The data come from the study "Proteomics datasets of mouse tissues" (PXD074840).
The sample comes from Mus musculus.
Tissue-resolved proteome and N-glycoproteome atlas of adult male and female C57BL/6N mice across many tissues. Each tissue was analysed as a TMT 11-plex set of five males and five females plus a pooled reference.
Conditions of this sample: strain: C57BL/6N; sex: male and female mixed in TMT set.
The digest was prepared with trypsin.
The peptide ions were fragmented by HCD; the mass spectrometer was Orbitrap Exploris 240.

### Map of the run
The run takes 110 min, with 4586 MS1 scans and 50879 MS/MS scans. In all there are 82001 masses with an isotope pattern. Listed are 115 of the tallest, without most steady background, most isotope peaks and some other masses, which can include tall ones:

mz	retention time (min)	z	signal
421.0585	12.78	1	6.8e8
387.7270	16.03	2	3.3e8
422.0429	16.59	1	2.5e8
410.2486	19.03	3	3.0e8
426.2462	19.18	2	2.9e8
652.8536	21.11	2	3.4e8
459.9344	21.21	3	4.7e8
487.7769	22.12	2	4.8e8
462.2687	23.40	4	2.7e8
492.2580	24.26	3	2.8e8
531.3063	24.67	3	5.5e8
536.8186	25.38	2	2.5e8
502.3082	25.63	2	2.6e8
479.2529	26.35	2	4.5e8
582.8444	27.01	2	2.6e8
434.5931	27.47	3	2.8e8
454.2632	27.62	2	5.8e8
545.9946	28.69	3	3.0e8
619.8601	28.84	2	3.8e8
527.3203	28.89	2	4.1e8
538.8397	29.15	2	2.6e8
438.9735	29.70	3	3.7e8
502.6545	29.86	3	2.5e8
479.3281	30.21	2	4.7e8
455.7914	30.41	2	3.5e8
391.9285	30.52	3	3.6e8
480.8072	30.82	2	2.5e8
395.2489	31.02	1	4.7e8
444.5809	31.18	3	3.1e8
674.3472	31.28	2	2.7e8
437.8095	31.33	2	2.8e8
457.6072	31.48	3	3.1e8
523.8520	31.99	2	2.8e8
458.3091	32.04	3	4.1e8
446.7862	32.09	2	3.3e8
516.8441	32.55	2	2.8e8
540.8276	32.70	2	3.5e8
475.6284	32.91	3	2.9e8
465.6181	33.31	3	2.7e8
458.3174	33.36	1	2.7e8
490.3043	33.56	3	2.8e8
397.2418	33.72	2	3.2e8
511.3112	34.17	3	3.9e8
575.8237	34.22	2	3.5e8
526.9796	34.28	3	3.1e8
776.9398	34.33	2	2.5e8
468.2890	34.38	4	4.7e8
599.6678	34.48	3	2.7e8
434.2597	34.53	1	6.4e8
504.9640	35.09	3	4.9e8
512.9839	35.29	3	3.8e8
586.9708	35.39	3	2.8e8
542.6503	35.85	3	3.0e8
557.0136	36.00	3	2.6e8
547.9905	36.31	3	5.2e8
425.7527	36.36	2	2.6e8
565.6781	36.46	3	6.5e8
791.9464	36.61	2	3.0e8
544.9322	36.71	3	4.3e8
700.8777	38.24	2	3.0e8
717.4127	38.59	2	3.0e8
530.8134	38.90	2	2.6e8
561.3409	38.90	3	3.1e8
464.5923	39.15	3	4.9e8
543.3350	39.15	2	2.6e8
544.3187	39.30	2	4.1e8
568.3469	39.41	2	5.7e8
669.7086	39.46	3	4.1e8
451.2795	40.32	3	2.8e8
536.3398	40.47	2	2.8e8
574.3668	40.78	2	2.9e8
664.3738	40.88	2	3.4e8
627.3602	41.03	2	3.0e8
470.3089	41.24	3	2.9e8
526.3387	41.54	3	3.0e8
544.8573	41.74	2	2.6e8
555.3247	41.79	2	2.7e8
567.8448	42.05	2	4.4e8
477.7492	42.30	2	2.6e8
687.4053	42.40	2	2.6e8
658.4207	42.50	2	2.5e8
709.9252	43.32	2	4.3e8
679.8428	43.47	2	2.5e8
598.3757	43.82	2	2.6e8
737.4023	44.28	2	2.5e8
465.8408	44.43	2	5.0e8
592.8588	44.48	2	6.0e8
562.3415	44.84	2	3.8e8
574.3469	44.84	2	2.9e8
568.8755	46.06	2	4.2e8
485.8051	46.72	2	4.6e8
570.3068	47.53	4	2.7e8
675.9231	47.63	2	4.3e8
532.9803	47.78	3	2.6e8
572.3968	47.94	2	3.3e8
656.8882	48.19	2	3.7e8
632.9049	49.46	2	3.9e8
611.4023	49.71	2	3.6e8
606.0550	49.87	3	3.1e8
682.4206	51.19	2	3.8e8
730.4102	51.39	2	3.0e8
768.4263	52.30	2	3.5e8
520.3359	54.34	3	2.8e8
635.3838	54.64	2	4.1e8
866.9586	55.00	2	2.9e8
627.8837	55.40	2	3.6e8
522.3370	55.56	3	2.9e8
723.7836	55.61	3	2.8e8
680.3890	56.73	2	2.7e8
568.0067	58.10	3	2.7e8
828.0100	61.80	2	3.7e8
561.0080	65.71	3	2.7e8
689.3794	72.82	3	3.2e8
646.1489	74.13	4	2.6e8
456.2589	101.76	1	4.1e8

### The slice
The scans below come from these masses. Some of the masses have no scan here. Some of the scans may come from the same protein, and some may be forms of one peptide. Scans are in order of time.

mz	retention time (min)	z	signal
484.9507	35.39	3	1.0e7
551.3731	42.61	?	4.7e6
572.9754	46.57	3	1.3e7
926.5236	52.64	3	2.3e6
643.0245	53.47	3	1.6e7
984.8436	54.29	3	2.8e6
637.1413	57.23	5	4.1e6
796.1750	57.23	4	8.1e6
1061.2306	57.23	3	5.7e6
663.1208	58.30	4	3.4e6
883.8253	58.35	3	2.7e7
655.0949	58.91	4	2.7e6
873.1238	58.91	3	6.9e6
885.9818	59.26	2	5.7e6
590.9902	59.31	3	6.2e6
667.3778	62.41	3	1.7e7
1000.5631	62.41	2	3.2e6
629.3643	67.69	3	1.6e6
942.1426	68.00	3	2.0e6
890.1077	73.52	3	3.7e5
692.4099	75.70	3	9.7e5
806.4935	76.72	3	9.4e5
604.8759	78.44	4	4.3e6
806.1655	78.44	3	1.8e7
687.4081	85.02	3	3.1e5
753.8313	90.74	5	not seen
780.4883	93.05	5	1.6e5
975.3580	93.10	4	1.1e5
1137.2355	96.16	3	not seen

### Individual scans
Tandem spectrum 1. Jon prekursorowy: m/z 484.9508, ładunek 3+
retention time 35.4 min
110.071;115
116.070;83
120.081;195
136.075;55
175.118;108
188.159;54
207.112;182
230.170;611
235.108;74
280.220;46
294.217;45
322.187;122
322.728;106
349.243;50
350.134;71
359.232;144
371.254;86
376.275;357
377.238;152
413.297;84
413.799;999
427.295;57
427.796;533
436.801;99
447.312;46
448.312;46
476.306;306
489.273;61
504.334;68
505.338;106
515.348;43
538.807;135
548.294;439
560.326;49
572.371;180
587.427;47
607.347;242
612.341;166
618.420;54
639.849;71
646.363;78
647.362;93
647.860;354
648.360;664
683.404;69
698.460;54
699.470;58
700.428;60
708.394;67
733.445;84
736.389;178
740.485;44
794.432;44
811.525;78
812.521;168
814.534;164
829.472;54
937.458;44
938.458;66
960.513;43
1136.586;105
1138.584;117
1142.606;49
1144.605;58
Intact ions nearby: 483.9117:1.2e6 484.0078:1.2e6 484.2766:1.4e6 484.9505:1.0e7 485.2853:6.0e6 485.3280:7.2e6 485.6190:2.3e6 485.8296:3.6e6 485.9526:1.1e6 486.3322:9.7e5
Likeliest peptide: [TMT6plex]-FVMEQGRK[TMT6plex] (confidence 0.99)
Fragment matches: y1 = 376.275; y4^2+ = 359.232; y6^2+ = 489.273; y7^2+ = 538.807; b1 = 377.238; b2 = 476.306; b3 = 607.347; b4 = 736.389; y2-17 = 515.348; y3-17 = 572.371; y4-17 = 700.428; y5-17 = 829.472; y6-17 = 960.513; a1 = 349.243; a2 = 448.312; a4 = 708.394; immonium F = 120.081; cleaved tag = 230.170

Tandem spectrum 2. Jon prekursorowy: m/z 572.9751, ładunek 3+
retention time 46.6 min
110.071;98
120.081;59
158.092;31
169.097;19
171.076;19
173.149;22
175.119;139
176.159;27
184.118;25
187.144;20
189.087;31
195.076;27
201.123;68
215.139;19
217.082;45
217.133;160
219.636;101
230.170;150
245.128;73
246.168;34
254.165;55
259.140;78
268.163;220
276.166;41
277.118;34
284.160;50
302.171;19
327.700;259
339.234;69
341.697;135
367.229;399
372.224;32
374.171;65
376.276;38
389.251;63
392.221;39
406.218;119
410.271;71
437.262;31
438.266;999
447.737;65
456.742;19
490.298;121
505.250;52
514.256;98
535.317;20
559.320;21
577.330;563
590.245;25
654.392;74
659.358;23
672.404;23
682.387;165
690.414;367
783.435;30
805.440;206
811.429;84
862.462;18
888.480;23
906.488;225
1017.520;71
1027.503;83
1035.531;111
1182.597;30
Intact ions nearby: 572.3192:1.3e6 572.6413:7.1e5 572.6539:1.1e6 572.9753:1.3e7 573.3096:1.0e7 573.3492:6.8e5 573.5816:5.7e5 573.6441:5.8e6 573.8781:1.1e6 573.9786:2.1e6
Likeliest peptide: [TMT6plex]-HAPFETDISTLTR (confidence 0.99)
Fragment matches: y1 = 175.119; y2 = 276.166; y3 = 389.251; y4 = 490.298; y5 = 577.330; y6 = 690.414; y7 = 805.440; y8 = 906.488; y9 = 1035.531; y10 = 1182.597; b1 = 367.229; b1^2+ = 184.118; b2 = 438.266; b2^2+ = 219.636; b3 = 535.317; b3^2+ = 268.163; b4 = 682.387; b4^2+ = 341.697; b5 = 811.429; b5^2+ = 406.218; b6^2+ = 456.742; b7 = 1027.503; b7^2+ = 514.256; y1-17 = 158.092; y2-17 = 259.140; y3-17 = 372.224; y5-18 = 559.320; y6-18 = 672.404; y8-18 = 888.480; y9-18 = 1017.520; b6-18^2+ = 447.737; b7-18^2+ = 505.250; a1 = 339.234; a2 = 410.271; a4 = 654.392; a5 = 783.435; AP internal = 169.097; ST-18 internal = 171.076; TL-28 internal = 187.144; ST internal = 189.087; IS internal = 201.123; TL internal = 215.139; TD internal = 217.082; PF-28 internal = 217.133; PF internal = 245.128; FE internal = 277.118; IST-18 internal = 284.160; IST internal = 302.171; PFE internal = 374.171; PFETD internal = 590.245; immonium H = 110.071; immonium F = 120.081; cleaved tag = 230.170

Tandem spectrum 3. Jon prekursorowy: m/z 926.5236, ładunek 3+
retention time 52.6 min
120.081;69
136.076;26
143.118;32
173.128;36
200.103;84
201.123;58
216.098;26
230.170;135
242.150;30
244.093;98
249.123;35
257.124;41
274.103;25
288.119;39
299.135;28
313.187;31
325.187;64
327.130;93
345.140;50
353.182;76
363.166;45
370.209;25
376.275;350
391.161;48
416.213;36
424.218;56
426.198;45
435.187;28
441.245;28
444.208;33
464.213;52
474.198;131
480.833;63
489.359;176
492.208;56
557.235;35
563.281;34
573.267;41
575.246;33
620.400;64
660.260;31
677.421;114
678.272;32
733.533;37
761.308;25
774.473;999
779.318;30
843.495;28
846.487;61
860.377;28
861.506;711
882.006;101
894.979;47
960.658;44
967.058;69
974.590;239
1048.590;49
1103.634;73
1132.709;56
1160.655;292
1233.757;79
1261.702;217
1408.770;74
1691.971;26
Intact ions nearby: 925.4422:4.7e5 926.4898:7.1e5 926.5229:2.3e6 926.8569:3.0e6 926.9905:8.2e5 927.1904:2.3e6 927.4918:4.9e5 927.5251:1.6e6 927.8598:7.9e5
Likeliest peptide: QAGIAQLYGIAGSTNVTGDQVK[TMT6plex]K[TMT6plex] (confidence 0.99)
Fragment matches: y1 = 376.275; y2 = 733.533; y4 = 960.658; y4^2+ = 480.833; y6 = 1132.709; y7 = 1233.757; y12 = 1691.971; y12^2+ = 846.487; y13^2+ = 882.006; y15^2+ = 967.058; y16^2+ = 1048.590; b2 = 200.103; b3 = 257.124; b4 = 370.209; b5 = 441.245; y18-17^2+ = 1160.655; b4-17 = 353.182; b5-17 = 424.218; VT-28 internal = 173.128; VT internal = 201.123; TN internal = 216.098; QL internal = 242.150; DQ internal = 244.093; TGD internal = 274.103; IAQ internal = 313.187; TNVT internal = 416.213; immonium Y = 136.076; cleaved tag = 230.170

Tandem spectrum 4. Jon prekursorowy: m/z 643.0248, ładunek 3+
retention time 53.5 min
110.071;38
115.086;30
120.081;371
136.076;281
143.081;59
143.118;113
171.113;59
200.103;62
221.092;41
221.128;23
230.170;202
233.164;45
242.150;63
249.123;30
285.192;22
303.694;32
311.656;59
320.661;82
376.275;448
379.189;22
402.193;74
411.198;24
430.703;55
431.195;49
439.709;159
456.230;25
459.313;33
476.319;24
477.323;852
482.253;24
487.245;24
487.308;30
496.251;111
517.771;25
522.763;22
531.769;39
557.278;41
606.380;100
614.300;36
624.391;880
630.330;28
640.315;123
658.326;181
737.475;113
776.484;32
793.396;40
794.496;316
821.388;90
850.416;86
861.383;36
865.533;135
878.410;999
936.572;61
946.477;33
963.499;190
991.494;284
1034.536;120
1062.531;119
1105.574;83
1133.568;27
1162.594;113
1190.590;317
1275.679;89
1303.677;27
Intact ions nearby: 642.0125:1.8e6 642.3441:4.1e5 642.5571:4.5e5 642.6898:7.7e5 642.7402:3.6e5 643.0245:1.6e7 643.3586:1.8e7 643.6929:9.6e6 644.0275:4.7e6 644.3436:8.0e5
Likeliest peptide: RANNTTYGLAAGLFTK[TMT6plex] (confidence 0.99)
Fragment matches: y1 = 376.275; y2 = 477.323; y3 = 624.391; y4 = 737.475; y5 = 794.496; y6 = 865.533; y7 = 936.572; b4 = 456.230; b5 = 557.278; b6 = 658.326; b7 = 821.388; b7^2+ = 411.198; b8 = 878.410; b8^2+ = 439.709; b9 = 991.494; b9^2+ = 496.251; b10 = 1062.531; b10^2+ = 531.769; b11 = 1133.568; b12 = 1190.590; b13 = 1303.677; y2-18 = 459.313; y3-18 = 606.380; y3-18^2+ = 303.694; y5-18 = 776.484; b6-18 = 640.315; b6-18^2+ = 320.661; b7-18^2+ = 402.193; b8-17 = 861.383; b8-18^2+ = 430.703; b8-17^2+ = 431.195; b9-18^2+ = 487.245; b10-18^2+ = 522.763; a6 = 630.330; a7 = 793.396; a8 = 850.416; a9 = 963.499; a10 = 1034.536; a11 = 1105.574; a12 = 1162.594; a13 = 1275.679; AA-28 internal = 115.086; AA internal = 143.081; GL-28 internal = 143.118; GL internal = 171.113; AAG internal = 200.103; YG internal = 221.092; FT-28 internal = 221.128; GLA internal = 242.150; FT internal = 249.123; immonium F = 120.081; immonium Y = 136.076; cleaved tag = 230.170

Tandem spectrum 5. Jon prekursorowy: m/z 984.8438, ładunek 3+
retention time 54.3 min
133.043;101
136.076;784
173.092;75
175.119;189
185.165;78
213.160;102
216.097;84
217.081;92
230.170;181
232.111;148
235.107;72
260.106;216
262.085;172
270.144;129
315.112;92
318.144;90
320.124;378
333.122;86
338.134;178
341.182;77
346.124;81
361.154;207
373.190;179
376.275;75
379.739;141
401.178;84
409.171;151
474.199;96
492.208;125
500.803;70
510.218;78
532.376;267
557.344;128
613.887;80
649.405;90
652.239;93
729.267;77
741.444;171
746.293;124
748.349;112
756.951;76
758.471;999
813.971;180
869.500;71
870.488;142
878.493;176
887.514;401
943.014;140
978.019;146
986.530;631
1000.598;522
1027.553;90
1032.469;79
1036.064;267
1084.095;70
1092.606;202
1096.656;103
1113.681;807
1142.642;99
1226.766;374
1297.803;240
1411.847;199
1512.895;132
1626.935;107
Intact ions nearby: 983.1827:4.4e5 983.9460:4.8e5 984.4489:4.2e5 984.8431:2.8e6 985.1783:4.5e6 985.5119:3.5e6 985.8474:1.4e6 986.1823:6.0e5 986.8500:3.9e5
Likeliest peptide: SSYATC[Carbamidomethyl]VLVSEENTNAIIIEPEK[TMT6plex]R (confidence 0.99)
Fragment matches: y1 = 175.119; y2 = 532.376; y4 = 758.471; y4^2+ = 379.739; y5 = 887.514; y6 = 1000.598; y6^2+ = 500.803; y7 = 1113.681; y7^2+ = 557.344; y8 = 1226.766; y8^2+ = 613.887; y9 = 1297.803; y9^2+ = 649.405; y10 = 1411.847; y11 = 1512.895; y11^2+ = 756.951; y12 = 1626.935; y12^2+ = 813.971; y13^2+ = 878.493; y14^2+ = 943.014; y15^2+ = 986.530; y16^2+ = 1036.064; y17^2+ = 1092.606; b3 = 338.134; b4 = 409.171; b5 = 510.218; y4-17 = 741.444; y5-18 = 869.500; y5-17 = 870.488; y7-17 = 1096.656; y15-17^2+ = 978.019; y16-17^2+ = 1027.553; y17-17^2+ = 1084.095; b3-18 = 320.124; b5-18 = 492.208; b6-18 = 652.239; AT internal = 173.092; VL-28 internal = 185.165; VL internal = 213.160; NT internal = 216.097; SE internal = 217.081; C[Carbamidomethyl]V-28 internal = 232.111; YA internal = 235.107; C[Carbamidomethyl]V internal = 260.106; TC[Carbamidomethyl] internal = 262.085; ATC[Carbamidomethyl]-18 internal = 315.112; ATC[Carbamidomethyl] internal = 333.122; SEE internal = 346.124; TC[Carbamidomethyl]V internal = 361.154; C[Carbamidomethyl]VL internal = 373.190; NTNA internal = 401.178; immonium C(cam) = 133.043; immonium Y = 136.076; cleaved tag = 230.170

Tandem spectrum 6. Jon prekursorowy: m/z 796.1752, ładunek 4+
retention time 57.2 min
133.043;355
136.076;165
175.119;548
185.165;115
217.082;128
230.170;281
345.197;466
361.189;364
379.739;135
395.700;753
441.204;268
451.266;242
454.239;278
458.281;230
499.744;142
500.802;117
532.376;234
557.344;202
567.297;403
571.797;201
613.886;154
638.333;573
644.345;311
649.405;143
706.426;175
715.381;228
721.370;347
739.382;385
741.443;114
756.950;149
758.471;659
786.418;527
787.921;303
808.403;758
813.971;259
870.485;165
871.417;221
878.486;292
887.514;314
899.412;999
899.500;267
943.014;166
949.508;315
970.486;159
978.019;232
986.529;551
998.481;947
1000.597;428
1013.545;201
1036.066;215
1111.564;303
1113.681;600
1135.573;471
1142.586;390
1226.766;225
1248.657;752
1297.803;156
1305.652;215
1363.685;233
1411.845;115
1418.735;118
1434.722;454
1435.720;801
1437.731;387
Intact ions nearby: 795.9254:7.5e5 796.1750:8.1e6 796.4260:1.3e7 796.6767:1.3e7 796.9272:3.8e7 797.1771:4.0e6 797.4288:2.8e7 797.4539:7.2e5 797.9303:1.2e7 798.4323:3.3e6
Against scan 5, the neutral mass is about 229.16 Da heavier. Shared peaks include that scan's y9^2+, y10, y11^2+, y12^2+, y13^2+, y14^2+, y15^2+ and y16^2+. Moved by the same mass: that scan's b3 to 567.297, b4 to 638.333, b5 to 739.382.
Likeliest peptide: [TMT6plex]-SSYATC[Carbamidomethyl]VLVSEENTNAIIIEPEK[TMT6plex]R (confidence 0.99)
Fragment matches: y1 = 175.119; y2 = 532.376; y4 = 758.471; y4^2+ = 379.739; y5 = 887.514; y6 = 1000.597; y6^2+ = 500.802; y7 = 1113.681; y7^2+ = 557.344; y8 = 1226.766; y8^2+ = 613.886; y9 = 1297.803; y9^2+ = 649.405; y10 = 1411.845; y10^2+ = 706.426; y11^2+ = 756.950; y12^2+ = 813.971; y13^2+ = 878.486; y14^2+ = 943.014; y15^2+ = 986.529; y16^2+ = 1036.066; b3 = 567.297; b4 = 638.333; b5 = 739.382; b6 = 899.412; b7 = 998.481; b8 = 1111.564; y4-17 = 741.443; y5-17 = 870.485; y15-17^2+ = 978.019; b5-18 = 721.370; a6 = 871.417; a7 = 970.486; SE internal = 217.082; immonium C(cam) = 133.043; immonium Y = 136.076; cleaved tag = 230.170
Looks chimeric with: [TMT6plex]-DLGEAALNEYLR, 2+, precursor 796.93. Ions: y3 = 451.266; b2 = 458.281; b4 = 644.345; b5 = 715.381; b6 = 786.418; b7 = 899.500; y8 = 949.508; b8 = 1013.545; y10 = 1135.573; b9 = 1142.586; y11 = 1248.657; b10 = 1305.652; b11 = 1418.735

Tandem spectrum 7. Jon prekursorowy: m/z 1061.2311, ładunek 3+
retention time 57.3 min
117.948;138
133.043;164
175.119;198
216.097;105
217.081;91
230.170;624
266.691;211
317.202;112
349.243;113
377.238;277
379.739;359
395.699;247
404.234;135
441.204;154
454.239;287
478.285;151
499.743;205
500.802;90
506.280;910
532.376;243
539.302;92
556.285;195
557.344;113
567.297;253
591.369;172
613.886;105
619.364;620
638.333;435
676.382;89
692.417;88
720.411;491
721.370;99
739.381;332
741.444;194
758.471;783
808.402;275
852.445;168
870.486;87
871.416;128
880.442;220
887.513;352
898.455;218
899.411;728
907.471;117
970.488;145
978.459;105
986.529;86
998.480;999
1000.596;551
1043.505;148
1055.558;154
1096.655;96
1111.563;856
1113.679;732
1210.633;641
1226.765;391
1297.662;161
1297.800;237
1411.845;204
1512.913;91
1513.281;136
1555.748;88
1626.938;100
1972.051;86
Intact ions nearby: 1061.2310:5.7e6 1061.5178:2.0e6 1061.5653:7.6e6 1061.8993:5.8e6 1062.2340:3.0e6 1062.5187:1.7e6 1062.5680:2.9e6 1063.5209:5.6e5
The same neutral mass as scan 6, in a different charge state and at about the same time. Shared peaks include scan 6's y6^2+, y7, y7^2+, y8, y8^2+, y9, y10 and y15^2+.
Likeliest peptide: [TMT6plex]-SSYATC[Carbamidomethyl]VLVSEENTNAIIIEPEK[TMT6plex]R (confidence 0.99)
Fragment matches: y1 = 175.119; y2 = 532.376; y2^2+ = 266.691; y4 = 758.471; y4^2+ = 379.739; y5 = 887.513; y6 = 1000.596; y6^2+ = 500.802; y7 = 1113.679; y7^2+ = 557.344; y8 = 1226.765; y8^2+ = 613.886; y9 = 1297.800; y10 = 1411.845; y12 = 1626.938; y15 = 1972.051; y15^2+ = 986.529; b1 = 317.202; b2 = 404.234; b3 = 567.297; b4 = 638.333; b5 = 739.381; b6 = 899.411; b7 = 998.480; b8 = 1111.563; b9 = 1210.633; b10 = 1297.662; b12 = 1555.748; y4-17 = 741.444; y5-17 = 870.486; y7-17 = 1096.655; b5-18 = 721.370; a3 = 539.302; a6 = 871.416; a7 = 970.488; precursor-17^3+ = 1055.558; NT internal = 216.097; SE internal = 217.081; immonium C(cam) = 133.043; cleaved tag = 230.170

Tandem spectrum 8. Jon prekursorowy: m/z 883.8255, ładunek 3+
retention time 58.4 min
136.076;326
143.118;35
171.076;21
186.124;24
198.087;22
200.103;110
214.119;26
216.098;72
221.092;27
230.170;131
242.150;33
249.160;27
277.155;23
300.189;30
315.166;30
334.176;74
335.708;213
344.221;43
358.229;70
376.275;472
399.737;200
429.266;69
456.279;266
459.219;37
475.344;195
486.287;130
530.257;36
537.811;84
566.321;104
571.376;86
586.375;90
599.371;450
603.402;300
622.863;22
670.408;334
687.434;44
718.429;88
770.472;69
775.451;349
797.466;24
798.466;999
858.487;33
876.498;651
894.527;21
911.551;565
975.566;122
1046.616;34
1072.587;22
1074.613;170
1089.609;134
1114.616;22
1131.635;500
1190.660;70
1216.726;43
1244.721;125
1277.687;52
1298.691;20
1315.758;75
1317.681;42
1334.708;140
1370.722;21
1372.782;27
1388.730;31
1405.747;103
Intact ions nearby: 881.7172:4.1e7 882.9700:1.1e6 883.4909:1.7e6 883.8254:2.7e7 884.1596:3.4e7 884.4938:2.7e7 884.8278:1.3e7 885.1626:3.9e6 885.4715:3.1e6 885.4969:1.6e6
Likeliest peptide: [TMT6plex]-QAGIAQLYGIAGSTNVTGDQVK[TMT6plex] (confidence 0.99)
Fragment matches: y1 = 376.275; y2 = 475.344; y3 = 603.402; y4 = 718.429; y5 = 775.451; y6 = 876.498; y7 = 975.566; y8 = 1089.609; y9 = 1190.660; y10 = 1277.687; y11 = 1334.708; y12 = 1405.747; b1 = 358.229; b2 = 429.266; b3 = 486.287; b4 = 599.371; b5 = 670.408; b6 = 798.466; b7 = 911.551; b8 = 1074.613; b9 = 1131.635; b10 = 1244.721; b11 = 1315.758; b12 = 1372.782; y3-17 = 586.375; y6-18 = 858.487; y8-17 = 1072.587; y11-17 = 1317.681; y12-17 = 1388.730; b7-17 = 894.527; b9-17 = 1114.616; a4 = 571.376; a6 = 770.472; a8 = 1046.616; a10 = 1216.726; NV-28 internal = 186.124; TN-18 internal = 198.087; AQ internal = 200.103; NV internal = 214.119; TN internal = 216.098; YG internal = 221.092; QL internal = 242.150; LY-28 internal = 249.160; LY internal = 277.155; TNV internal = 315.166; LYG internal = 334.176; immonium Y = 136.076; cleaved tag = 230.170

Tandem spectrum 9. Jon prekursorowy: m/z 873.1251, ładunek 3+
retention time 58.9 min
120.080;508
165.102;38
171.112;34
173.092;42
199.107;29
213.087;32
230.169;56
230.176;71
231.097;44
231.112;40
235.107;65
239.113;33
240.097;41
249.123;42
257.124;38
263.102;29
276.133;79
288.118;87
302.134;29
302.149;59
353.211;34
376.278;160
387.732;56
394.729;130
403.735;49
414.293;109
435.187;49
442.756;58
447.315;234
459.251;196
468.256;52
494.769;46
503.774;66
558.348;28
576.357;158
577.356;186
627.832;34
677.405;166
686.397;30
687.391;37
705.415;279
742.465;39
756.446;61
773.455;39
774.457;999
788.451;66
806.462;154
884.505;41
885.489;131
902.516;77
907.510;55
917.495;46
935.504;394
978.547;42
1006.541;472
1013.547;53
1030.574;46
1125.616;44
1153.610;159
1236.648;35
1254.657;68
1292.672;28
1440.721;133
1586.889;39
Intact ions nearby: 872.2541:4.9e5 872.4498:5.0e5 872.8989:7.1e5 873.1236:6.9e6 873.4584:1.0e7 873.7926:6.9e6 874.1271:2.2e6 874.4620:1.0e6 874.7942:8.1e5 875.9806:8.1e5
Likeliest peptide: [TMT6plex]-ALYQTEAFTADFQQPTEAK[TMT6plex] (confidence 0.99)
Fragment matches: y1 = 376.278; y2 = 447.315; y3 = 576.357; y4 = 677.405; y5 = 774.457; y5^2+ = 387.732; y6 = 902.516; y7 = 1030.574; y9 = 1292.672; b2 = 414.293; b3 = 577.356; b4 = 705.415; b5 = 806.462; b6 = 935.504; b7 = 1006.541; b8 = 1153.610; b9 = 1254.657; b11 = 1440.721; y3-18 = 558.348; y5-18 = 756.446; y6-18 = 884.505; y6-17 = 885.489; y6-18^2+ = 442.756; y7-17 = 1013.547; b5-18 = 788.451; b6-18 = 917.495; b9-18 = 1236.648; a6 = 907.510; a7 = 978.547; a8 = 1125.616; PT-28 internal = 171.112; TA internal = 173.092; PT internal = 199.107; TE-18 internal = 213.087; TE internal = 231.097; FT-18 internal = 231.112; DF-28 internal = 235.107; FT internal = 249.123; QQ internal = 257.124; DF internal = 263.102; FQ internal = 276.133; TAD internal = 288.118; TEA internal = 302.134; FTAD internal = 435.187; immonium F = 120.080; cleaved tag = 230.169

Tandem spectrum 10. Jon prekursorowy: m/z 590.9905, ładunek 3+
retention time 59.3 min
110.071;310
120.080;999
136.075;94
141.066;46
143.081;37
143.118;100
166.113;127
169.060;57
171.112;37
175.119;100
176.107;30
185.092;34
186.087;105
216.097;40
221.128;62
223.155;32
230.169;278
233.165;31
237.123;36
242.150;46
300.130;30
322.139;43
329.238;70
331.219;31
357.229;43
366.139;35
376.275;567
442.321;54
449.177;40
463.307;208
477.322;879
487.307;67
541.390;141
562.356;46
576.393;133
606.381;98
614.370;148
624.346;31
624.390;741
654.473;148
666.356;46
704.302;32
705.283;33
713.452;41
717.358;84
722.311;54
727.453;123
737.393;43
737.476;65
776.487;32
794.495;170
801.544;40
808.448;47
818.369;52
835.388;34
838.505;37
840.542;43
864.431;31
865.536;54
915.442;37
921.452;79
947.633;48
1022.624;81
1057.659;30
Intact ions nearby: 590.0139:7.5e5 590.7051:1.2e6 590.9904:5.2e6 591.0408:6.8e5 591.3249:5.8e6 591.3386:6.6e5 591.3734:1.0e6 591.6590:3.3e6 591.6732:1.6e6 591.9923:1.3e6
Against scan 4, the neutral mass is about 156.10 Da lighter. The peaks in common include that scan's y1, y2, y3, y4, y5 and y6. Moved by the same mass: scan 4's b4 to 300.130 (b3 here), b8 to 722.311 (b7 here), b9 to 835.388 (b8 here).
Likeliest peptide: ANNTTYGLAAGLFTK[TMT6plex] (confidence 0.99)
Fragment matches: y1 = 376.275; y2 = 477.322; y3 = 624.390; y4 = 737.476; y5 = 794.495; y6 = 865.536; b2 = 186.087; b3 = 300.130; b7 = 722.311; b8 = 835.388; y3-18 = 606.381; y5-18 = 776.487; b2-17 = 169.060; b7-18 = 704.302; b7-17 = 705.283; b8-17 = 818.369; AA internal = 143.081; GL-28 internal = 143.118; GL internal = 171.112; NT internal = 216.097; GLA internal = 242.150; TYG internal = 322.139; immonium F = 120.080; immonium Y = 136.075; cleaved tag = 230.169

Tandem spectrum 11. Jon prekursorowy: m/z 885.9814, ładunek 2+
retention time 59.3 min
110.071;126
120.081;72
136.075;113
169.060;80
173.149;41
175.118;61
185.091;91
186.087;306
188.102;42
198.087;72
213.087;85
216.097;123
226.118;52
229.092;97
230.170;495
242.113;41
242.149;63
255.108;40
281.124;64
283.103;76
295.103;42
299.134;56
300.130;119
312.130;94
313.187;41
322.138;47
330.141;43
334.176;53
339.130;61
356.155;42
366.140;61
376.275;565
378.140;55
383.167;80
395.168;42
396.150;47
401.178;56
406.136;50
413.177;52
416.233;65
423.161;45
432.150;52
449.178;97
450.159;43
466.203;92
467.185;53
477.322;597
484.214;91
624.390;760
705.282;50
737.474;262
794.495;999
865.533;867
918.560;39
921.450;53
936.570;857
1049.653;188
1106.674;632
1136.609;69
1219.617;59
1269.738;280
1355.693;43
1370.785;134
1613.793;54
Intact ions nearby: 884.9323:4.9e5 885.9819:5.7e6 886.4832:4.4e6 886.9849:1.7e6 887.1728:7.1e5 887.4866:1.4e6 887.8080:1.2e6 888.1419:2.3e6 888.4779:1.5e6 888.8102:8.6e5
Same neutral mass as scan 10, at another charge and at about the same time. Shared peaks include scan 10's b2, b3, y1, y2, y3, y4, y5 and y6.
Likeliest peptide: ANNTTYGLAAGLFTK[TMT6plex] (confidence 0.99)
Fragment matches: y1 = 376.275; y2 = 477.322; y3 = 624.390; y4 = 737.474; y5 = 794.495; y6 = 865.533; y7 = 936.570; y8 = 1049.653; y9 = 1106.674; y10 = 1269.738; y11 = 1370.785; b2 = 186.087; b3 = 300.130; b4 = 401.178; y7-18 = 918.560; b2-17 = 169.060; b3-17 = 283.103; b4-18 = 383.167; b5-18 = 484.214; b7-17 = 705.282; NT-28 internal = 188.102; NT-18 internal = 198.087; NT internal = 216.097; NN internal = 229.092; GLA internal = 242.149; NNT-18 internal = 312.130; GLAA internal = 313.187; TYG internal = 322.138; NNT internal = 330.141; YGL internal = 334.176; immonium F = 120.081; immonium Y = 136.075; cleaved tag = 230.170

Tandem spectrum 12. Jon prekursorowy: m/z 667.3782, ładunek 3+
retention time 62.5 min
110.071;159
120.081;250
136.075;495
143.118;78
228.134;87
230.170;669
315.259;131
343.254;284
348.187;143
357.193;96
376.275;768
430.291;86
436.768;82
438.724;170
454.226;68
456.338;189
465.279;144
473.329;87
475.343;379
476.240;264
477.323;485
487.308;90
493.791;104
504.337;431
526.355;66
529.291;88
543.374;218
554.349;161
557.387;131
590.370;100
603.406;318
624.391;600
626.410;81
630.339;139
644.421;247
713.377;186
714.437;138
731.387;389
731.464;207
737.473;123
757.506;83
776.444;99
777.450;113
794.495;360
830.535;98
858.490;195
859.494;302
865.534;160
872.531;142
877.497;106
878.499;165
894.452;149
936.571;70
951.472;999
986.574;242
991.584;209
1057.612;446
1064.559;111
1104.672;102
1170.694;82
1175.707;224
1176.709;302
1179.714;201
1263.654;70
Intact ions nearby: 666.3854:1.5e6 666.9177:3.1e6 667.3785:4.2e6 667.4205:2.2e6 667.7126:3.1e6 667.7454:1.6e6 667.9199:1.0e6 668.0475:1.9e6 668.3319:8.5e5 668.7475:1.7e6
Against scan 10, this peptide measures about 229.16 Da heavier. Shared peaks include that scan's y1, y2, y3, y4, y5 and y6. Moved by the same mass: scan 10's b3 to 529.291, b7 to 951.472, b8 to 1064.559.
Likeliest peptide: [TMT6plex]-ANNTTYGLAAGLFTK[TMT6plex] (confidence 0.99)
Fragment matches: y1 = 376.275; y2 = 477.323; y3 = 624.391; y4 = 737.473; y5 = 794.495; y6 = 865.534; y7 = 936.571; b3 = 529.291; b4 = 630.339; b5 = 731.387; b6 = 894.452; b7 = 951.472; b8 = 1064.559; b11 = 1263.654; b5-18 = 713.377; immonium F = 120.081; immonium Y = 136.075; cleaved tag = 230.170
Looks chimeric with: [TMT6plex]-SIITLDGGALVQVQK[TMT6plex], 3+, precursor 667.41. Ions: y2 = 504.337; y3 = 603.406; b4 = 644.421; y4 = 731.464; b5 = 757.506; b6 = 872.531; b8 = 986.574; b9 = 1057.612; b10 = 1170.694

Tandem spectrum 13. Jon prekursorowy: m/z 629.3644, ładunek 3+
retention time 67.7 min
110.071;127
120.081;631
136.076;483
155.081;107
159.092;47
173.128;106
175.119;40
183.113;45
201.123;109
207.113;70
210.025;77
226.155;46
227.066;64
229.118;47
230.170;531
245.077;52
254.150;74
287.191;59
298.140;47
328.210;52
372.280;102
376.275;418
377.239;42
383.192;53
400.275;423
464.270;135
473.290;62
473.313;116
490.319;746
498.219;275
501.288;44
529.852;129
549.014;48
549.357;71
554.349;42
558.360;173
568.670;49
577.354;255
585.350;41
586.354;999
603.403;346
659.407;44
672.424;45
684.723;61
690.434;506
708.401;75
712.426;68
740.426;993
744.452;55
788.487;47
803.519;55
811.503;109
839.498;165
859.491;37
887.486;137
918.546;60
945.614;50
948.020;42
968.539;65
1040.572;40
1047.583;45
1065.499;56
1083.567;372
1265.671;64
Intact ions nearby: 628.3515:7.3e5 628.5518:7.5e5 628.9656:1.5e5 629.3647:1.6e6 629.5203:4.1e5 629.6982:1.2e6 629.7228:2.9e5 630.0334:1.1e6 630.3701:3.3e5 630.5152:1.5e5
Likeliest peptide: [TMT6plex]-GLWPGVEDLSLNK[TMT6plex] (confidence 0.99)
Fragment matches: y1 = 376.275; y2 = 490.319; y3 = 603.403; y4 = 690.434; y5 = 803.519; y6 = 918.546; y7 = 1047.583; b1 = 287.191; b2 = 400.275; b3 = 586.354; b5 = 740.426; b6 = 839.498; b7 = 968.539; b8 = 1083.567; y2-17 = 473.290; y4-18 = 672.424; b10-18 = 1265.671; a2 = 372.280; a3 = 558.360; a6 = 811.503; PG internal = 155.081; LS-28 internal = 173.128; LS-18 internal = 183.113; LS internal = 201.123; ED-18 internal = 227.066; VE internal = 229.118; ED internal = 245.077; PGV internal = 254.150; PGVE internal = 383.192; PGVED internal = 498.219; immonium W = 159.092; cleaved tag = 230.170

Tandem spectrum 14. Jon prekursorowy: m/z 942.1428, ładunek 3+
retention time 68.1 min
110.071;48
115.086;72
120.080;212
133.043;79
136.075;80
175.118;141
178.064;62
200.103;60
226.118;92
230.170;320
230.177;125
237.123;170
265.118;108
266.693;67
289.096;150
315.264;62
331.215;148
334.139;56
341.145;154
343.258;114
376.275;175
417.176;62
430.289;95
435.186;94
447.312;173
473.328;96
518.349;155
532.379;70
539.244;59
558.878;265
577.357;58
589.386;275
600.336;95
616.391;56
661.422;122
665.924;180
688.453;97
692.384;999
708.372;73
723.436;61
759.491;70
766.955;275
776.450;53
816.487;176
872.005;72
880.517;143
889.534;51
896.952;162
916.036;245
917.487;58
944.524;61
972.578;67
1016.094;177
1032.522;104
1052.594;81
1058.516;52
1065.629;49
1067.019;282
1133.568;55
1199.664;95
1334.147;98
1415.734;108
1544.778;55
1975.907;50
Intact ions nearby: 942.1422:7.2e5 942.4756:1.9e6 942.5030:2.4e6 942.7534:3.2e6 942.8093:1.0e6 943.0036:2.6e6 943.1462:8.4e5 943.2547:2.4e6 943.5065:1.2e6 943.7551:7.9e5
Likeliest peptide: [TMT6plex]-ISFDPQDTFESEFYLDEK[TMT6plex]R (confidence 0.99)
Fragment matches: y1 = 175.118; y2 = 532.379; y2^2+ = 266.693; y3 = 661.422; y3^2+ = 331.215; y4 = 776.450; y5 = 889.534; y6 = 1052.594; y7 = 1199.664; y7^2+ = 600.336; y9 = 1415.734; y9^2+ = 708.372; y10 = 1544.778; y12^2+ = 896.952; y15^2+ = 1067.019; b1 = 343.258; b2 = 430.289; b3 = 577.357; b4 = 692.384; b6 = 917.487; b7 = 1032.522; b8 = 1133.568; y15-17^2+ = 1058.516; a1 = 315.264; PQ internal = 226.118; DPQ internal = 341.145; immonium F = 120.080; immonium Y = 136.075; cleaved tag = 230.170

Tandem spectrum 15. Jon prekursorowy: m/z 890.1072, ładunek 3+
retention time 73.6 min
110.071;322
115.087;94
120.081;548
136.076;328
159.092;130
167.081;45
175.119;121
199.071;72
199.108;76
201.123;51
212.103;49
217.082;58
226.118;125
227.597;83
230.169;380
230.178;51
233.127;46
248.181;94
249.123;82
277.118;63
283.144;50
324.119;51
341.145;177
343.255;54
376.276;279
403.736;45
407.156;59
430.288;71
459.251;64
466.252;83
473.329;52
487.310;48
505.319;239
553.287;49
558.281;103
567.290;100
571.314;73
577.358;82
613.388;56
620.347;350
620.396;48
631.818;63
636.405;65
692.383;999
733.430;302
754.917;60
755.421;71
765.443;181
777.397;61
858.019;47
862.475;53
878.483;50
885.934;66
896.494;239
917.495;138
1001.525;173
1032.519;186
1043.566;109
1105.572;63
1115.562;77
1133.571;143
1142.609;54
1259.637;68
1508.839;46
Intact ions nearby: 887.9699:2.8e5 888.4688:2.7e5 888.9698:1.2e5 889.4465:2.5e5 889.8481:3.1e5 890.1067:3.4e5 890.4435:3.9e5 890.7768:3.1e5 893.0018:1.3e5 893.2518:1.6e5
Compared with scan 14, the neutral mass is about 156.11 Da lighter. Shared peaks include scan 14's b1, b2, b3, b4, b6, b7 and b8. Moved by the same mass: scan 14's y2 to 376.276 (y1 here), y3 to 505.319 (y2 here), y4 to 620.347 (y3 here), y5 to 733.430 (y4 here), y6 to 896.494 (y5 here).
Likeliest peptide: [TMT6plex]-ISFDPQDTFESEFYLDEK[TMT6plex] (confidence 0.99)
Fragment matches: y1 = 376.276; y2 = 505.319; y3 = 620.347; y4 = 733.430; y5 = 896.494; y6 = 1043.566; y8 = 1259.637; b1 = 343.255; b2 = 430.288; b3 = 577.358; b4 = 692.383; b6 = 917.495; b7 = 1032.519; b8 = 1133.571; y2-18 = 487.310; y5-18 = 878.483; b8-18 = 1115.562; a8 = 1105.572; DT-18 internal = 199.071; DT internal = 217.082; PQ internal = 226.118; TF internal = 249.123; FE internal = 277.118; DPQ internal = 341.145; immonium F = 120.081; immonium Y = 136.076; cleaved tag = 230.169

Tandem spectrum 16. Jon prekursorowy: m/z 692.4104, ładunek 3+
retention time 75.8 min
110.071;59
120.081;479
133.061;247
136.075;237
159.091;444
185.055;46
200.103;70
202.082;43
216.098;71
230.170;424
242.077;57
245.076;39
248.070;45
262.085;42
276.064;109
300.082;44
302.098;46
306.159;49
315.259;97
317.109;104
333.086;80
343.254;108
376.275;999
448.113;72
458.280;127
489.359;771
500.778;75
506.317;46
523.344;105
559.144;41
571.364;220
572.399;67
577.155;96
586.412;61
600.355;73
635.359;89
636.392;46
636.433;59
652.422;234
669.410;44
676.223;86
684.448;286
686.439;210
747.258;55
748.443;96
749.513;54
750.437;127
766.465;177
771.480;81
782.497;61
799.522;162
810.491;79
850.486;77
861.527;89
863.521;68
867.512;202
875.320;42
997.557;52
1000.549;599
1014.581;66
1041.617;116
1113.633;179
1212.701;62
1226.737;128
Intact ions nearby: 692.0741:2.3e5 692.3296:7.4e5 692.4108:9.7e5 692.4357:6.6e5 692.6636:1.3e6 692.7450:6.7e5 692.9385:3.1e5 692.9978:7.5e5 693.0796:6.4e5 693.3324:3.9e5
Likeliest peptide: [TMT6plex]-LDILSNDLVINM[Oxidation]LK[TMT6plex] (confidence 0.99)
Fragment matches: y1 = 376.275; y2 = 489.359; y3 = 636.392; y4 = 750.437; y5 = 863.521; b1 = 343.254; b2 = 458.280; b3 = 571.364; b4 = 684.448; b5 = 771.480; b7 = 1000.549; b8 = 1113.633; b9 = 1212.701; y3-64 = 572.399; y4-64 = 686.439; y5-64 = 799.522; b6-18 = 867.512; a1 = 315.259; SN internal = 202.082; NM[Oxidation] internal = 262.085; SND internal = 317.109; cleaved tag = 230.170

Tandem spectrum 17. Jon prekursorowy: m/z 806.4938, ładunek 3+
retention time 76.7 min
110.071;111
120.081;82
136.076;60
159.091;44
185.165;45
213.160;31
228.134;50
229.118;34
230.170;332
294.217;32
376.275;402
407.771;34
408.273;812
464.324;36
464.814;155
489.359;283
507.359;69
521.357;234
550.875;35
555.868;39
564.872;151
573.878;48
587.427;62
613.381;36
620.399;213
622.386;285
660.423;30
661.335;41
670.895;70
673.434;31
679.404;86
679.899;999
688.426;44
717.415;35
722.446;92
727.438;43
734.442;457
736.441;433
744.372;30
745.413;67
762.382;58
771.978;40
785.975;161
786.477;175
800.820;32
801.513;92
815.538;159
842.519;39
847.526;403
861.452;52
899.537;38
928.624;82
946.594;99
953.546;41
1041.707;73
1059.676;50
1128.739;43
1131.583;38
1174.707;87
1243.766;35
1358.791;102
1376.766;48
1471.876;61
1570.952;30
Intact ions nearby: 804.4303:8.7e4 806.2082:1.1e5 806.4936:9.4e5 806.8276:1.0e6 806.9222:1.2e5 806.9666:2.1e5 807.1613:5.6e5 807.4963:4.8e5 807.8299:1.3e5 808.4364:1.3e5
Likeliest peptide: [TMT6plex]-K[TMT6plex]LDILSN[Deamidated]DLVINMLK[TMT6plex] (confidence 0.99)
Fragment matches: y1 = 376.275; y2 = 489.359; y3 = 620.399; y4 = 734.442; y5 = 847.526; y6 = 946.594; y7 = 1059.676; y8 = 1174.707; y10 = 1376.766; b1 = 587.427; b1^2+ = 294.217; b3 = 815.538; b3^2+ = 408.273; b4 = 928.624; b4^2+ = 464.814; b5 = 1041.707; b5^2+ = 521.357; b6 = 1128.739; b6^2+ = 564.872; b7 = 1243.766; b7^2+ = 622.386; b8 = 1358.791; b8^2+ = 679.899; b9 = 1471.876; b9^2+ = 736.441; b10 = 1570.952; b10^2+ = 785.975; b11^2+ = 842.519; b12^2+ = 899.537; y4-17 = 717.415; b6-18^2+ = 555.868; b7-18^2+ = 613.381; b8-18^2+ = 670.895; b9-18^2+ = 727.438; precursor-17^3+ = 800.820; LV-28 internal = 185.165; LV internal = 213.160; IN internal = 228.134; LD internal = 229.118; cleaved tag = 230.170; b10^2+ 13C = 786.477

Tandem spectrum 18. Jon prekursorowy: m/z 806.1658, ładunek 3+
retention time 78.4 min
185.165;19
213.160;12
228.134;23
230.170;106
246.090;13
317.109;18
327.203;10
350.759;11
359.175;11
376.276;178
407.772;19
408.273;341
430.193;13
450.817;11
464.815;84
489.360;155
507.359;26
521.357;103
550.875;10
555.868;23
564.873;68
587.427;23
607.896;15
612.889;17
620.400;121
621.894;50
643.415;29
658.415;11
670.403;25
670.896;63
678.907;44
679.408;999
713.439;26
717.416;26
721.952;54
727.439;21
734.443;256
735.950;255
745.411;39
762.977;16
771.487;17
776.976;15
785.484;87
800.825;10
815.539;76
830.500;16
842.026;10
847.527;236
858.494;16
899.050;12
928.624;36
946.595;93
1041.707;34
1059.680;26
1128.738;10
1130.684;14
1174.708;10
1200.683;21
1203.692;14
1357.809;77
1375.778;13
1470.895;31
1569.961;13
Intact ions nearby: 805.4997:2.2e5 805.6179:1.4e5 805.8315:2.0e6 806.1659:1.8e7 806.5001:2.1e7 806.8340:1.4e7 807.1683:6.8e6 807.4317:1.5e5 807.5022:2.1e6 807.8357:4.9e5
Compared with scan 17, the neutral mass is about 0.98 Da lighter. The peaks in common include that scan's y1, y2, y3, y4, y5, y6, y7 and y8. Moved by the same mass, divided by the ion's charge: that scan's b7^2+ to 621.894, b8 to 1357.809, b8^2+ to 679.408, b9 to 1470.895, b9^2+ to 735.950.
Likeliest peptide: [TMT6plex]-K[TMT6plex]LDILSNDLVINMLK[TMT6plex] (confidence 0.99)
Fragment matches: y1 = 376.276; y2 = 489.360; y3 = 620.400; y4 = 734.443; y5 = 847.527; y6 = 946.595; y7 = 1059.680; y8 = 1174.708; y10 = 1375.778; b1 = 587.427; b2^2+ = 350.759; b3 = 815.539; b3^2+ = 408.273; b4 = 928.624; b4^2+ = 464.815; b5 = 1041.707; b5^2+ = 521.357; b6 = 1128.738; b6^2+ = 564.873; b7^2+ = 621.894; b8 = 1357.809; b8^2+ = 679.408; b9 = 1470.895; b9^2+ = 735.950; b10 = 1569.961; b10^2+ = 785.484; b11^2+ = 842.026; b12^2+ = 899.050; y4-17 = 717.416; y5-17 = 830.500; b6-18^2+ = 555.868; b7-18^2+ = 612.889; b8-18^2+ = 670.403; b8-17^2+ = 670.896; b9-17^2+ = 727.439; b10-17^2+ = 776.976; LV-28 internal = 185.165; LV internal = 213.160; IN internal = 228.134; NM internal = 246.090; SND internal = 317.109; VIN internal = 327.203; INM internal = 359.175; LSND internal = 430.193; cleaved tag = 230.170

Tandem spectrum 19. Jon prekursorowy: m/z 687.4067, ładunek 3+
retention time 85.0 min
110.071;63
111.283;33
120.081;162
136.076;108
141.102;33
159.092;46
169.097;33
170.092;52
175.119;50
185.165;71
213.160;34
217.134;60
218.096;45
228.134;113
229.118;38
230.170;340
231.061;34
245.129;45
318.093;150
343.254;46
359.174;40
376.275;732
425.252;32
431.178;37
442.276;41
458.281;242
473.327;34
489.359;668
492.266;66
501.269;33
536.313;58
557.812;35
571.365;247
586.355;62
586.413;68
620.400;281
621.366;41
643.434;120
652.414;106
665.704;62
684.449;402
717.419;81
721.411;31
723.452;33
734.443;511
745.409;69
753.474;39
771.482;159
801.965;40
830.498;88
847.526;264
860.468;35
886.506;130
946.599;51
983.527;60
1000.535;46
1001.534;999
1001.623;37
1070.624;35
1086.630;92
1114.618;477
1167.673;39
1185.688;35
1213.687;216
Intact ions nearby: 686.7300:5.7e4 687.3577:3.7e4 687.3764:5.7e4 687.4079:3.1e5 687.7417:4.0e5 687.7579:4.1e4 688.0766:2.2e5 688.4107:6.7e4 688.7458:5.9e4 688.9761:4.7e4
Against scan 17, this peptide measures about 357.26 Da lighter. Recurring here: that scan's y1, y2, y3, y4, y5 and y6. Shifted by that mass: scan 17's b3 to 458.281 (b2 here), b4 to 571.365 (b3 here), b5 to 684.449 (b4 here), b6 to 771.482 (b5 here), b7 to 886.506 (b6 here).
Likeliest peptide: [TMT6plex]-LDILSN[Deamidated]DLVINMLK[TMT6plex] (confidence 0.99)
Fragment matches: y1 = 376.275; y2 = 489.359; y3 = 620.400; y4 = 734.443; y5 = 847.526; y6 = 946.599; y12^2+ = 801.965; b1 = 343.254; b2 = 458.281; b3 = 571.365; b4 = 684.449; b5 = 771.482; b6 = 886.506; b7 = 1001.534; b8 = 1114.618; b9 = 1213.687; y4-17 = 717.419; y5-17 = 830.498; b5-18 = 753.474; b7-18 = 983.527; a8 = 1086.630; a9 = 1185.688; LV-28 internal = 185.165; LV internal = 213.160; IN internal = 228.134; DI internal = 229.118; N[Deamidated]D internal = 231.061; SN[Deamidated]D internal = 318.093; INM internal = 359.174; LSN[Deamidated]D internal = 431.178; cleaved tag = 230.170

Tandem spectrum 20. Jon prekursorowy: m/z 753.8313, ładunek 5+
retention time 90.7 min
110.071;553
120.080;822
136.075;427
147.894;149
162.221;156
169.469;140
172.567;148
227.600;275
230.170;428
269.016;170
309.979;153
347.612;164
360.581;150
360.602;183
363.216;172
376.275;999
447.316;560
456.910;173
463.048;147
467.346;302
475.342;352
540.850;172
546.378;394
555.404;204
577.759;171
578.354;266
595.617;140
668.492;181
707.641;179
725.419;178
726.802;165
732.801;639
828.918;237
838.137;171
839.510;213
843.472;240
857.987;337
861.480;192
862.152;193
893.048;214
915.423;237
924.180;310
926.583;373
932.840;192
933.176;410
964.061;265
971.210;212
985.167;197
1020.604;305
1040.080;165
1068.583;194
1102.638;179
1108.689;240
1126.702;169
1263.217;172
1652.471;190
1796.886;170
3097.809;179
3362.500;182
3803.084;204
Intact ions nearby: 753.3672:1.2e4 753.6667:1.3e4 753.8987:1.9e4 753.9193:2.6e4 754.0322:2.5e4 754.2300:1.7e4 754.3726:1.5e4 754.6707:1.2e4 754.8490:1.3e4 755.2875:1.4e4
Likeliest peptide: [TMT6plex]-AVLPAVC[Carbamidomethyl]FNRPFLIVIYHTSAQSILFMAK[TMT6plex] (confidence 0.90)
Fragment matches: y1 = 376.275; y2 = 447.316; y3 = 578.354; y4 = 725.419; y4^2+ = 363.216; b13^2+ = 857.987; b15^2+ = 964.061; b16^2+ = 1020.604; b20^3+ = 843.472; immonium H = 110.071; immonium F = 120.080; immonium Y = 136.075; cleaved tag = 230.170

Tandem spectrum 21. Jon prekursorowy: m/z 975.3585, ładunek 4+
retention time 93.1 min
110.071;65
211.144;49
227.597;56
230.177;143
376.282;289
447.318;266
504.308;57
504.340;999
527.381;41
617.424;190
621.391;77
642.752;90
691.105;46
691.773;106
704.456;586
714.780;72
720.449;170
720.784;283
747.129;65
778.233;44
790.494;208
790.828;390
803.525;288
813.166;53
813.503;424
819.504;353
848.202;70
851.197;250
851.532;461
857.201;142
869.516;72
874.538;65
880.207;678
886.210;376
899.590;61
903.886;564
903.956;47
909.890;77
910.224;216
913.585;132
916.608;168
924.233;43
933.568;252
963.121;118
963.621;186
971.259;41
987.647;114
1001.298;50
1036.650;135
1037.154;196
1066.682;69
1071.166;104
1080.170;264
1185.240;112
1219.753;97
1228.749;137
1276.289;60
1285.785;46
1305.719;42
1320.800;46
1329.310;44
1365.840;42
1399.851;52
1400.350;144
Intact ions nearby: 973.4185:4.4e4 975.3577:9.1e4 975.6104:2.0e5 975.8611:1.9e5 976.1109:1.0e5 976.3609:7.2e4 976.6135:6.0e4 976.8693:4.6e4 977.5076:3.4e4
Likeliest peptide: [TMT6plex]-LALK[TMT6plex]NQDK[TMT6plex]NIVFSPLSISAALALVSLGAK[TMT6plex] (confidence 0.90)
Fragment matches: y1 = 376.282; y2 = 447.318; y3 = 504.340; y4 = 617.424; y5 = 704.456; y6 = 803.525; y7 = 916.608; y8 = 987.647; b3 = 527.381; b7^2+ = 621.391; b10^2+ = 913.585; b11^2+ = 963.121; b12^2+ = 1036.650; b13^2+ = 1080.170; b13^3+ = 720.449; b15^2+ = 1185.240; b15^3+ = 790.494; b16^2+ = 1228.749; b16^3+ = 819.504; b17^3+ = 857.201; b18^3+ = 886.210; b19^3+ = 909.890; b20^2+ = 1399.851; b20^3+ = 933.568; b21^3+ = 971.259; y7-17 = 899.590; y15-17^2+ = 813.503; b13-18^2+ = 1071.166; b16-18^2+ = 1219.753; b17-18^2+ = 1276.289; PL internal = 211.144; b13^3+ 13C = 720.784; b15^3+ 13C = 790.828; b19^3+ 13C = 910.224; b11^2+ 13C = 963.621; b12^2+ 13C = 1037.154; b20^2+ 13C = 1400.350

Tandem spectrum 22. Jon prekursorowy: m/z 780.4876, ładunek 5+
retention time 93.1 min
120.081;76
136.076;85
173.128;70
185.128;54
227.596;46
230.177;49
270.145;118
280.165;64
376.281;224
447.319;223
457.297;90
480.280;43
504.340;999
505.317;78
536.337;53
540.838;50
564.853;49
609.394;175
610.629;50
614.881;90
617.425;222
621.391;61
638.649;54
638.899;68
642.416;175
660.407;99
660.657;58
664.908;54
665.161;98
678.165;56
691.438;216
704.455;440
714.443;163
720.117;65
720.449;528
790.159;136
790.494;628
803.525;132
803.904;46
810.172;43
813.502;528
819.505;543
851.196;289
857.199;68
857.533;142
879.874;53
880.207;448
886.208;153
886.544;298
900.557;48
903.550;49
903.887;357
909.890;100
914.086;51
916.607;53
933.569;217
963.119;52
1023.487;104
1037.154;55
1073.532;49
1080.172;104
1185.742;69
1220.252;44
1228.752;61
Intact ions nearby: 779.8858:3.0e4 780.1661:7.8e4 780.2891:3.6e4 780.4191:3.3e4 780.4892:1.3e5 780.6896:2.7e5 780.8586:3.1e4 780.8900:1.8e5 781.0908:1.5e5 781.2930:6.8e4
The same neutral mass as scan 21, at another charge and at about the same time. Recurring here: scan 21's b20^3+, y1, y2, y3, y4, y5, y6 and y7.
Likeliest peptide: [TMT6plex]-LALK[TMT6plex]NQDK[TMT6plex]NIVFSPLSISAALALVSLGAK[TMT6plex] (confidence 0.99)
Fragment matches: y1 = 376.281; y2 = 447.319; y3 = 504.340; y4 = 617.425; y5 = 704.455; y6 = 803.525; y7 = 916.607; y22^3+ = 886.544; b7^2+ = 621.391; b10^3+ = 609.394; b11^2+ = 963.119; b11^3+ = 642.416; b12^3+ = 691.438; b13^2+ = 1080.172; b13^3+ = 720.449; b15^3+ = 790.494; b16^2+ = 1228.752; b16^3+ = 819.505; b17^3+ = 857.199; b18^3+ = 886.208; b19^3+ = 909.890; b20^3+ = 933.569; y15-17^2+ = 813.502; b16-17^2+ = 1220.252; AL internal = 185.128; immonium F = 120.081; b17^3+ 13C = 857.533

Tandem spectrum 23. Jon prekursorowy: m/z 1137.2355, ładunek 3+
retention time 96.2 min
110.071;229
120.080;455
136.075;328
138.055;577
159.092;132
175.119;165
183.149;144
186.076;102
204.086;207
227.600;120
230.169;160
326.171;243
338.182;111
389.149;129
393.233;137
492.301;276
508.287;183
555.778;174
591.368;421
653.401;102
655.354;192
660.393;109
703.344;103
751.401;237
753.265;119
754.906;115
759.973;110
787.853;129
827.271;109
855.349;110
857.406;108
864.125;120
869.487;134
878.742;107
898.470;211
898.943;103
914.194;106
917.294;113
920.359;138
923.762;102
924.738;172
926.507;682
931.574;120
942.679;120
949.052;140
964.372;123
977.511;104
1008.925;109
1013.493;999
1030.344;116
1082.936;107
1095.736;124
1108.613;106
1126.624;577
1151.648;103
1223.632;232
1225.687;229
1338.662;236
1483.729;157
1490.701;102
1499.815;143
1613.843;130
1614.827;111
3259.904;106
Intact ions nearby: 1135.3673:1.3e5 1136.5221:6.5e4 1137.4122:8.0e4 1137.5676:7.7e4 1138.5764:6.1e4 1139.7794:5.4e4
Likeliest peptide: [TMT6plex]-YVVC[Carbamidomethyl]FDPLDGSSNIDC[Carbamidomethyl]LVSIGTIFGIYR (confidence 0.99)
Fragment matches: y1 = 175.119; y2 = 338.182; y4 = 508.287; y5 = 655.354; y7 = 869.487; y8 = 926.507; y10 = 1126.624; y11 = 1225.687; y14 = 1613.843; b1 = 393.233; b2 = 492.301; b3 = 591.368; b4 = 751.401; b5 = 898.470; b6 = 1013.493; b8 = 1223.632; b9 = 1338.662; y10-18 = 1108.613; DPL internal = 326.171; IDC[Carbamidomethyl] internal = 389.149; immonium F = 120.080; immonium Y = 136.075; cleaved tag = 230.169

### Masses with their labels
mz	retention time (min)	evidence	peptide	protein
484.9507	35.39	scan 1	[TMT6plex]-FVMEQGRK[TMT6plex]	Fbp1
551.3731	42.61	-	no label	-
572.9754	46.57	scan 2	[TMT6plex]-HAPFETDISTLTR	Fbp1
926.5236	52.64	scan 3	QAGIAQLYGIAGSTNVTGDQVK[TMT6plex]K[TMT6plex]	Fbp1
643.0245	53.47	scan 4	RANNTTYGLAAGLFTK[TMT6plex]	Aldh1a1
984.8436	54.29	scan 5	SSYATC[Carbamidomethyl]VLVSEENTNAIIIEPEK[TMT6plex]R	Fbp1
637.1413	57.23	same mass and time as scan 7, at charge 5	[TMT6plex]-SSYATC[Carbamidomethyl]VLVSEENTNAIIIEPEK[TMT6plex]R	Fbp1
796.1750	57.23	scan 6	[TMT6plex]-SSYATC[Carbamidomethyl]VLVSEENTNAIIIEPEK[TMT6plex]R	Fbp1
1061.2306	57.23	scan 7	[TMT6plex]-SSYATC[Carbamidomethyl]VLVSEENTNAIIIEPEK[TMT6plex]R	Fbp1
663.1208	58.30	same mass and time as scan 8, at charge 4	[TMT6plex]-QAGIAQLYGIAGSTNVTGDQVK[TMT6plex]	Fbp1
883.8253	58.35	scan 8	[TMT6plex]-QAGIAQLYGIAGSTNVTGDQVK[TMT6plex]	Fbp1
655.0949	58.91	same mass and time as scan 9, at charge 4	[TMT6plex]-ALYQTEAFTADFQQPTEAK[TMT6plex]	Serpina3k
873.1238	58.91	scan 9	[TMT6plex]-ALYQTEAFTADFQQPTEAK[TMT6plex]	Serpina3k
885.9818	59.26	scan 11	ANNTTYGLAAGLFTK[TMT6plex]	Aldh1a1
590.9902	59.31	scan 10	ANNTTYGLAAGLFTK[TMT6plex]	Aldh1a1
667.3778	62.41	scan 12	[TMT6plex]-ANNTTYGLAAGLFTK[TMT6plex]	Aldh1a1
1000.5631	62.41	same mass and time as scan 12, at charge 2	[TMT6plex]-ANNTTYGLAAGLFTK[TMT6plex]	Aldh1a1
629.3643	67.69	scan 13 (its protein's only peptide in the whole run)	[TMT6plex]-GLWPGVEDLSLNK[TMT6plex]	Lpcat3 (rests on one peptide)
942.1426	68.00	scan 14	[TMT6plex]-ISFDPQDTFESEFYLDEK[TMT6plex]R	Serpina3k (or a close relative)
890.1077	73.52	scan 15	[TMT6plex]-ISFDPQDTFESEFYLDEK[TMT6plex]	Serpina3k (or a close relative)
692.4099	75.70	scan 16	[TMT6plex]-LDILSNDLVINM[Oxidation]LK[TMT6plex]	Fbp1
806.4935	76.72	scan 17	[TMT6plex]-K[TMT6plex]LDILSN[Deamidated]DLVINMLK[TMT6plex]	Fbp1
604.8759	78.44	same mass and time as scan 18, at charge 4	[TMT6plex]-K[TMT6plex]LDILSNDLVINMLK[TMT6plex]	Fbp1
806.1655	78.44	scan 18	[TMT6plex]-K[TMT6plex]LDILSNDLVINMLK[TMT6plex]	Fbp1
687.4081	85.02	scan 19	[TMT6plex]-LDILSN[Deamidated]DLVINMLK[TMT6plex]	Fbp1
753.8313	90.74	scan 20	[TMT6plex]-AVLPAVC[Carbamidomethyl]FNRPFLIVIYHTSAQSILFMAK[TMT6plex]	Serpina3k
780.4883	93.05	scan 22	[TMT6plex]-LALK[TMT6plex]NQDK[TMT6plex]NIVFSPLSISAALALVSLGAK[TMT6plex]	Serpina3k
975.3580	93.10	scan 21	[TMT6plex]-LALK[TMT6plex]NQDK[TMT6plex]NIVFSPLSISAALALVSLGAK[TMT6plex]	Serpina3k
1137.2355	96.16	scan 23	[TMT6plex]-YVVC[Carbamidomethyl]FDPLDGSSNIDC[Carbamidomethyl]LVSIGTIFGIYR	Fbp1

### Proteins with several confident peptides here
- Scans 1, 2, 3, 5, 6, 7, 8, 16, 17, 18, 19 and 23: 8 peptides of Fructose-1,6-bisphosphatase 1 (Fbp1, Q9QXD6). These scans cover residues 4-24, 51-111 and 114-141 of its 338 residues.
- Scans 4, 10, 11 and 12: 2 peptides of Aldehyde dehydrogenase 1A1 (Aldh1a1, P24549). These scans cover residues 420-435 of its 501 residues.
- Scans 9, 14, 15, 20, 21 and 22: 5 peptides of Serine (or cysteine) peptidase inhibitor, clade A, member 3K (Serpina3k, A0A0R4J0I1). These scans cover residues 63-91, 158-176, 218-236 and 385-413 of its 418 residues. 2 of the peptides could also come from a close relative.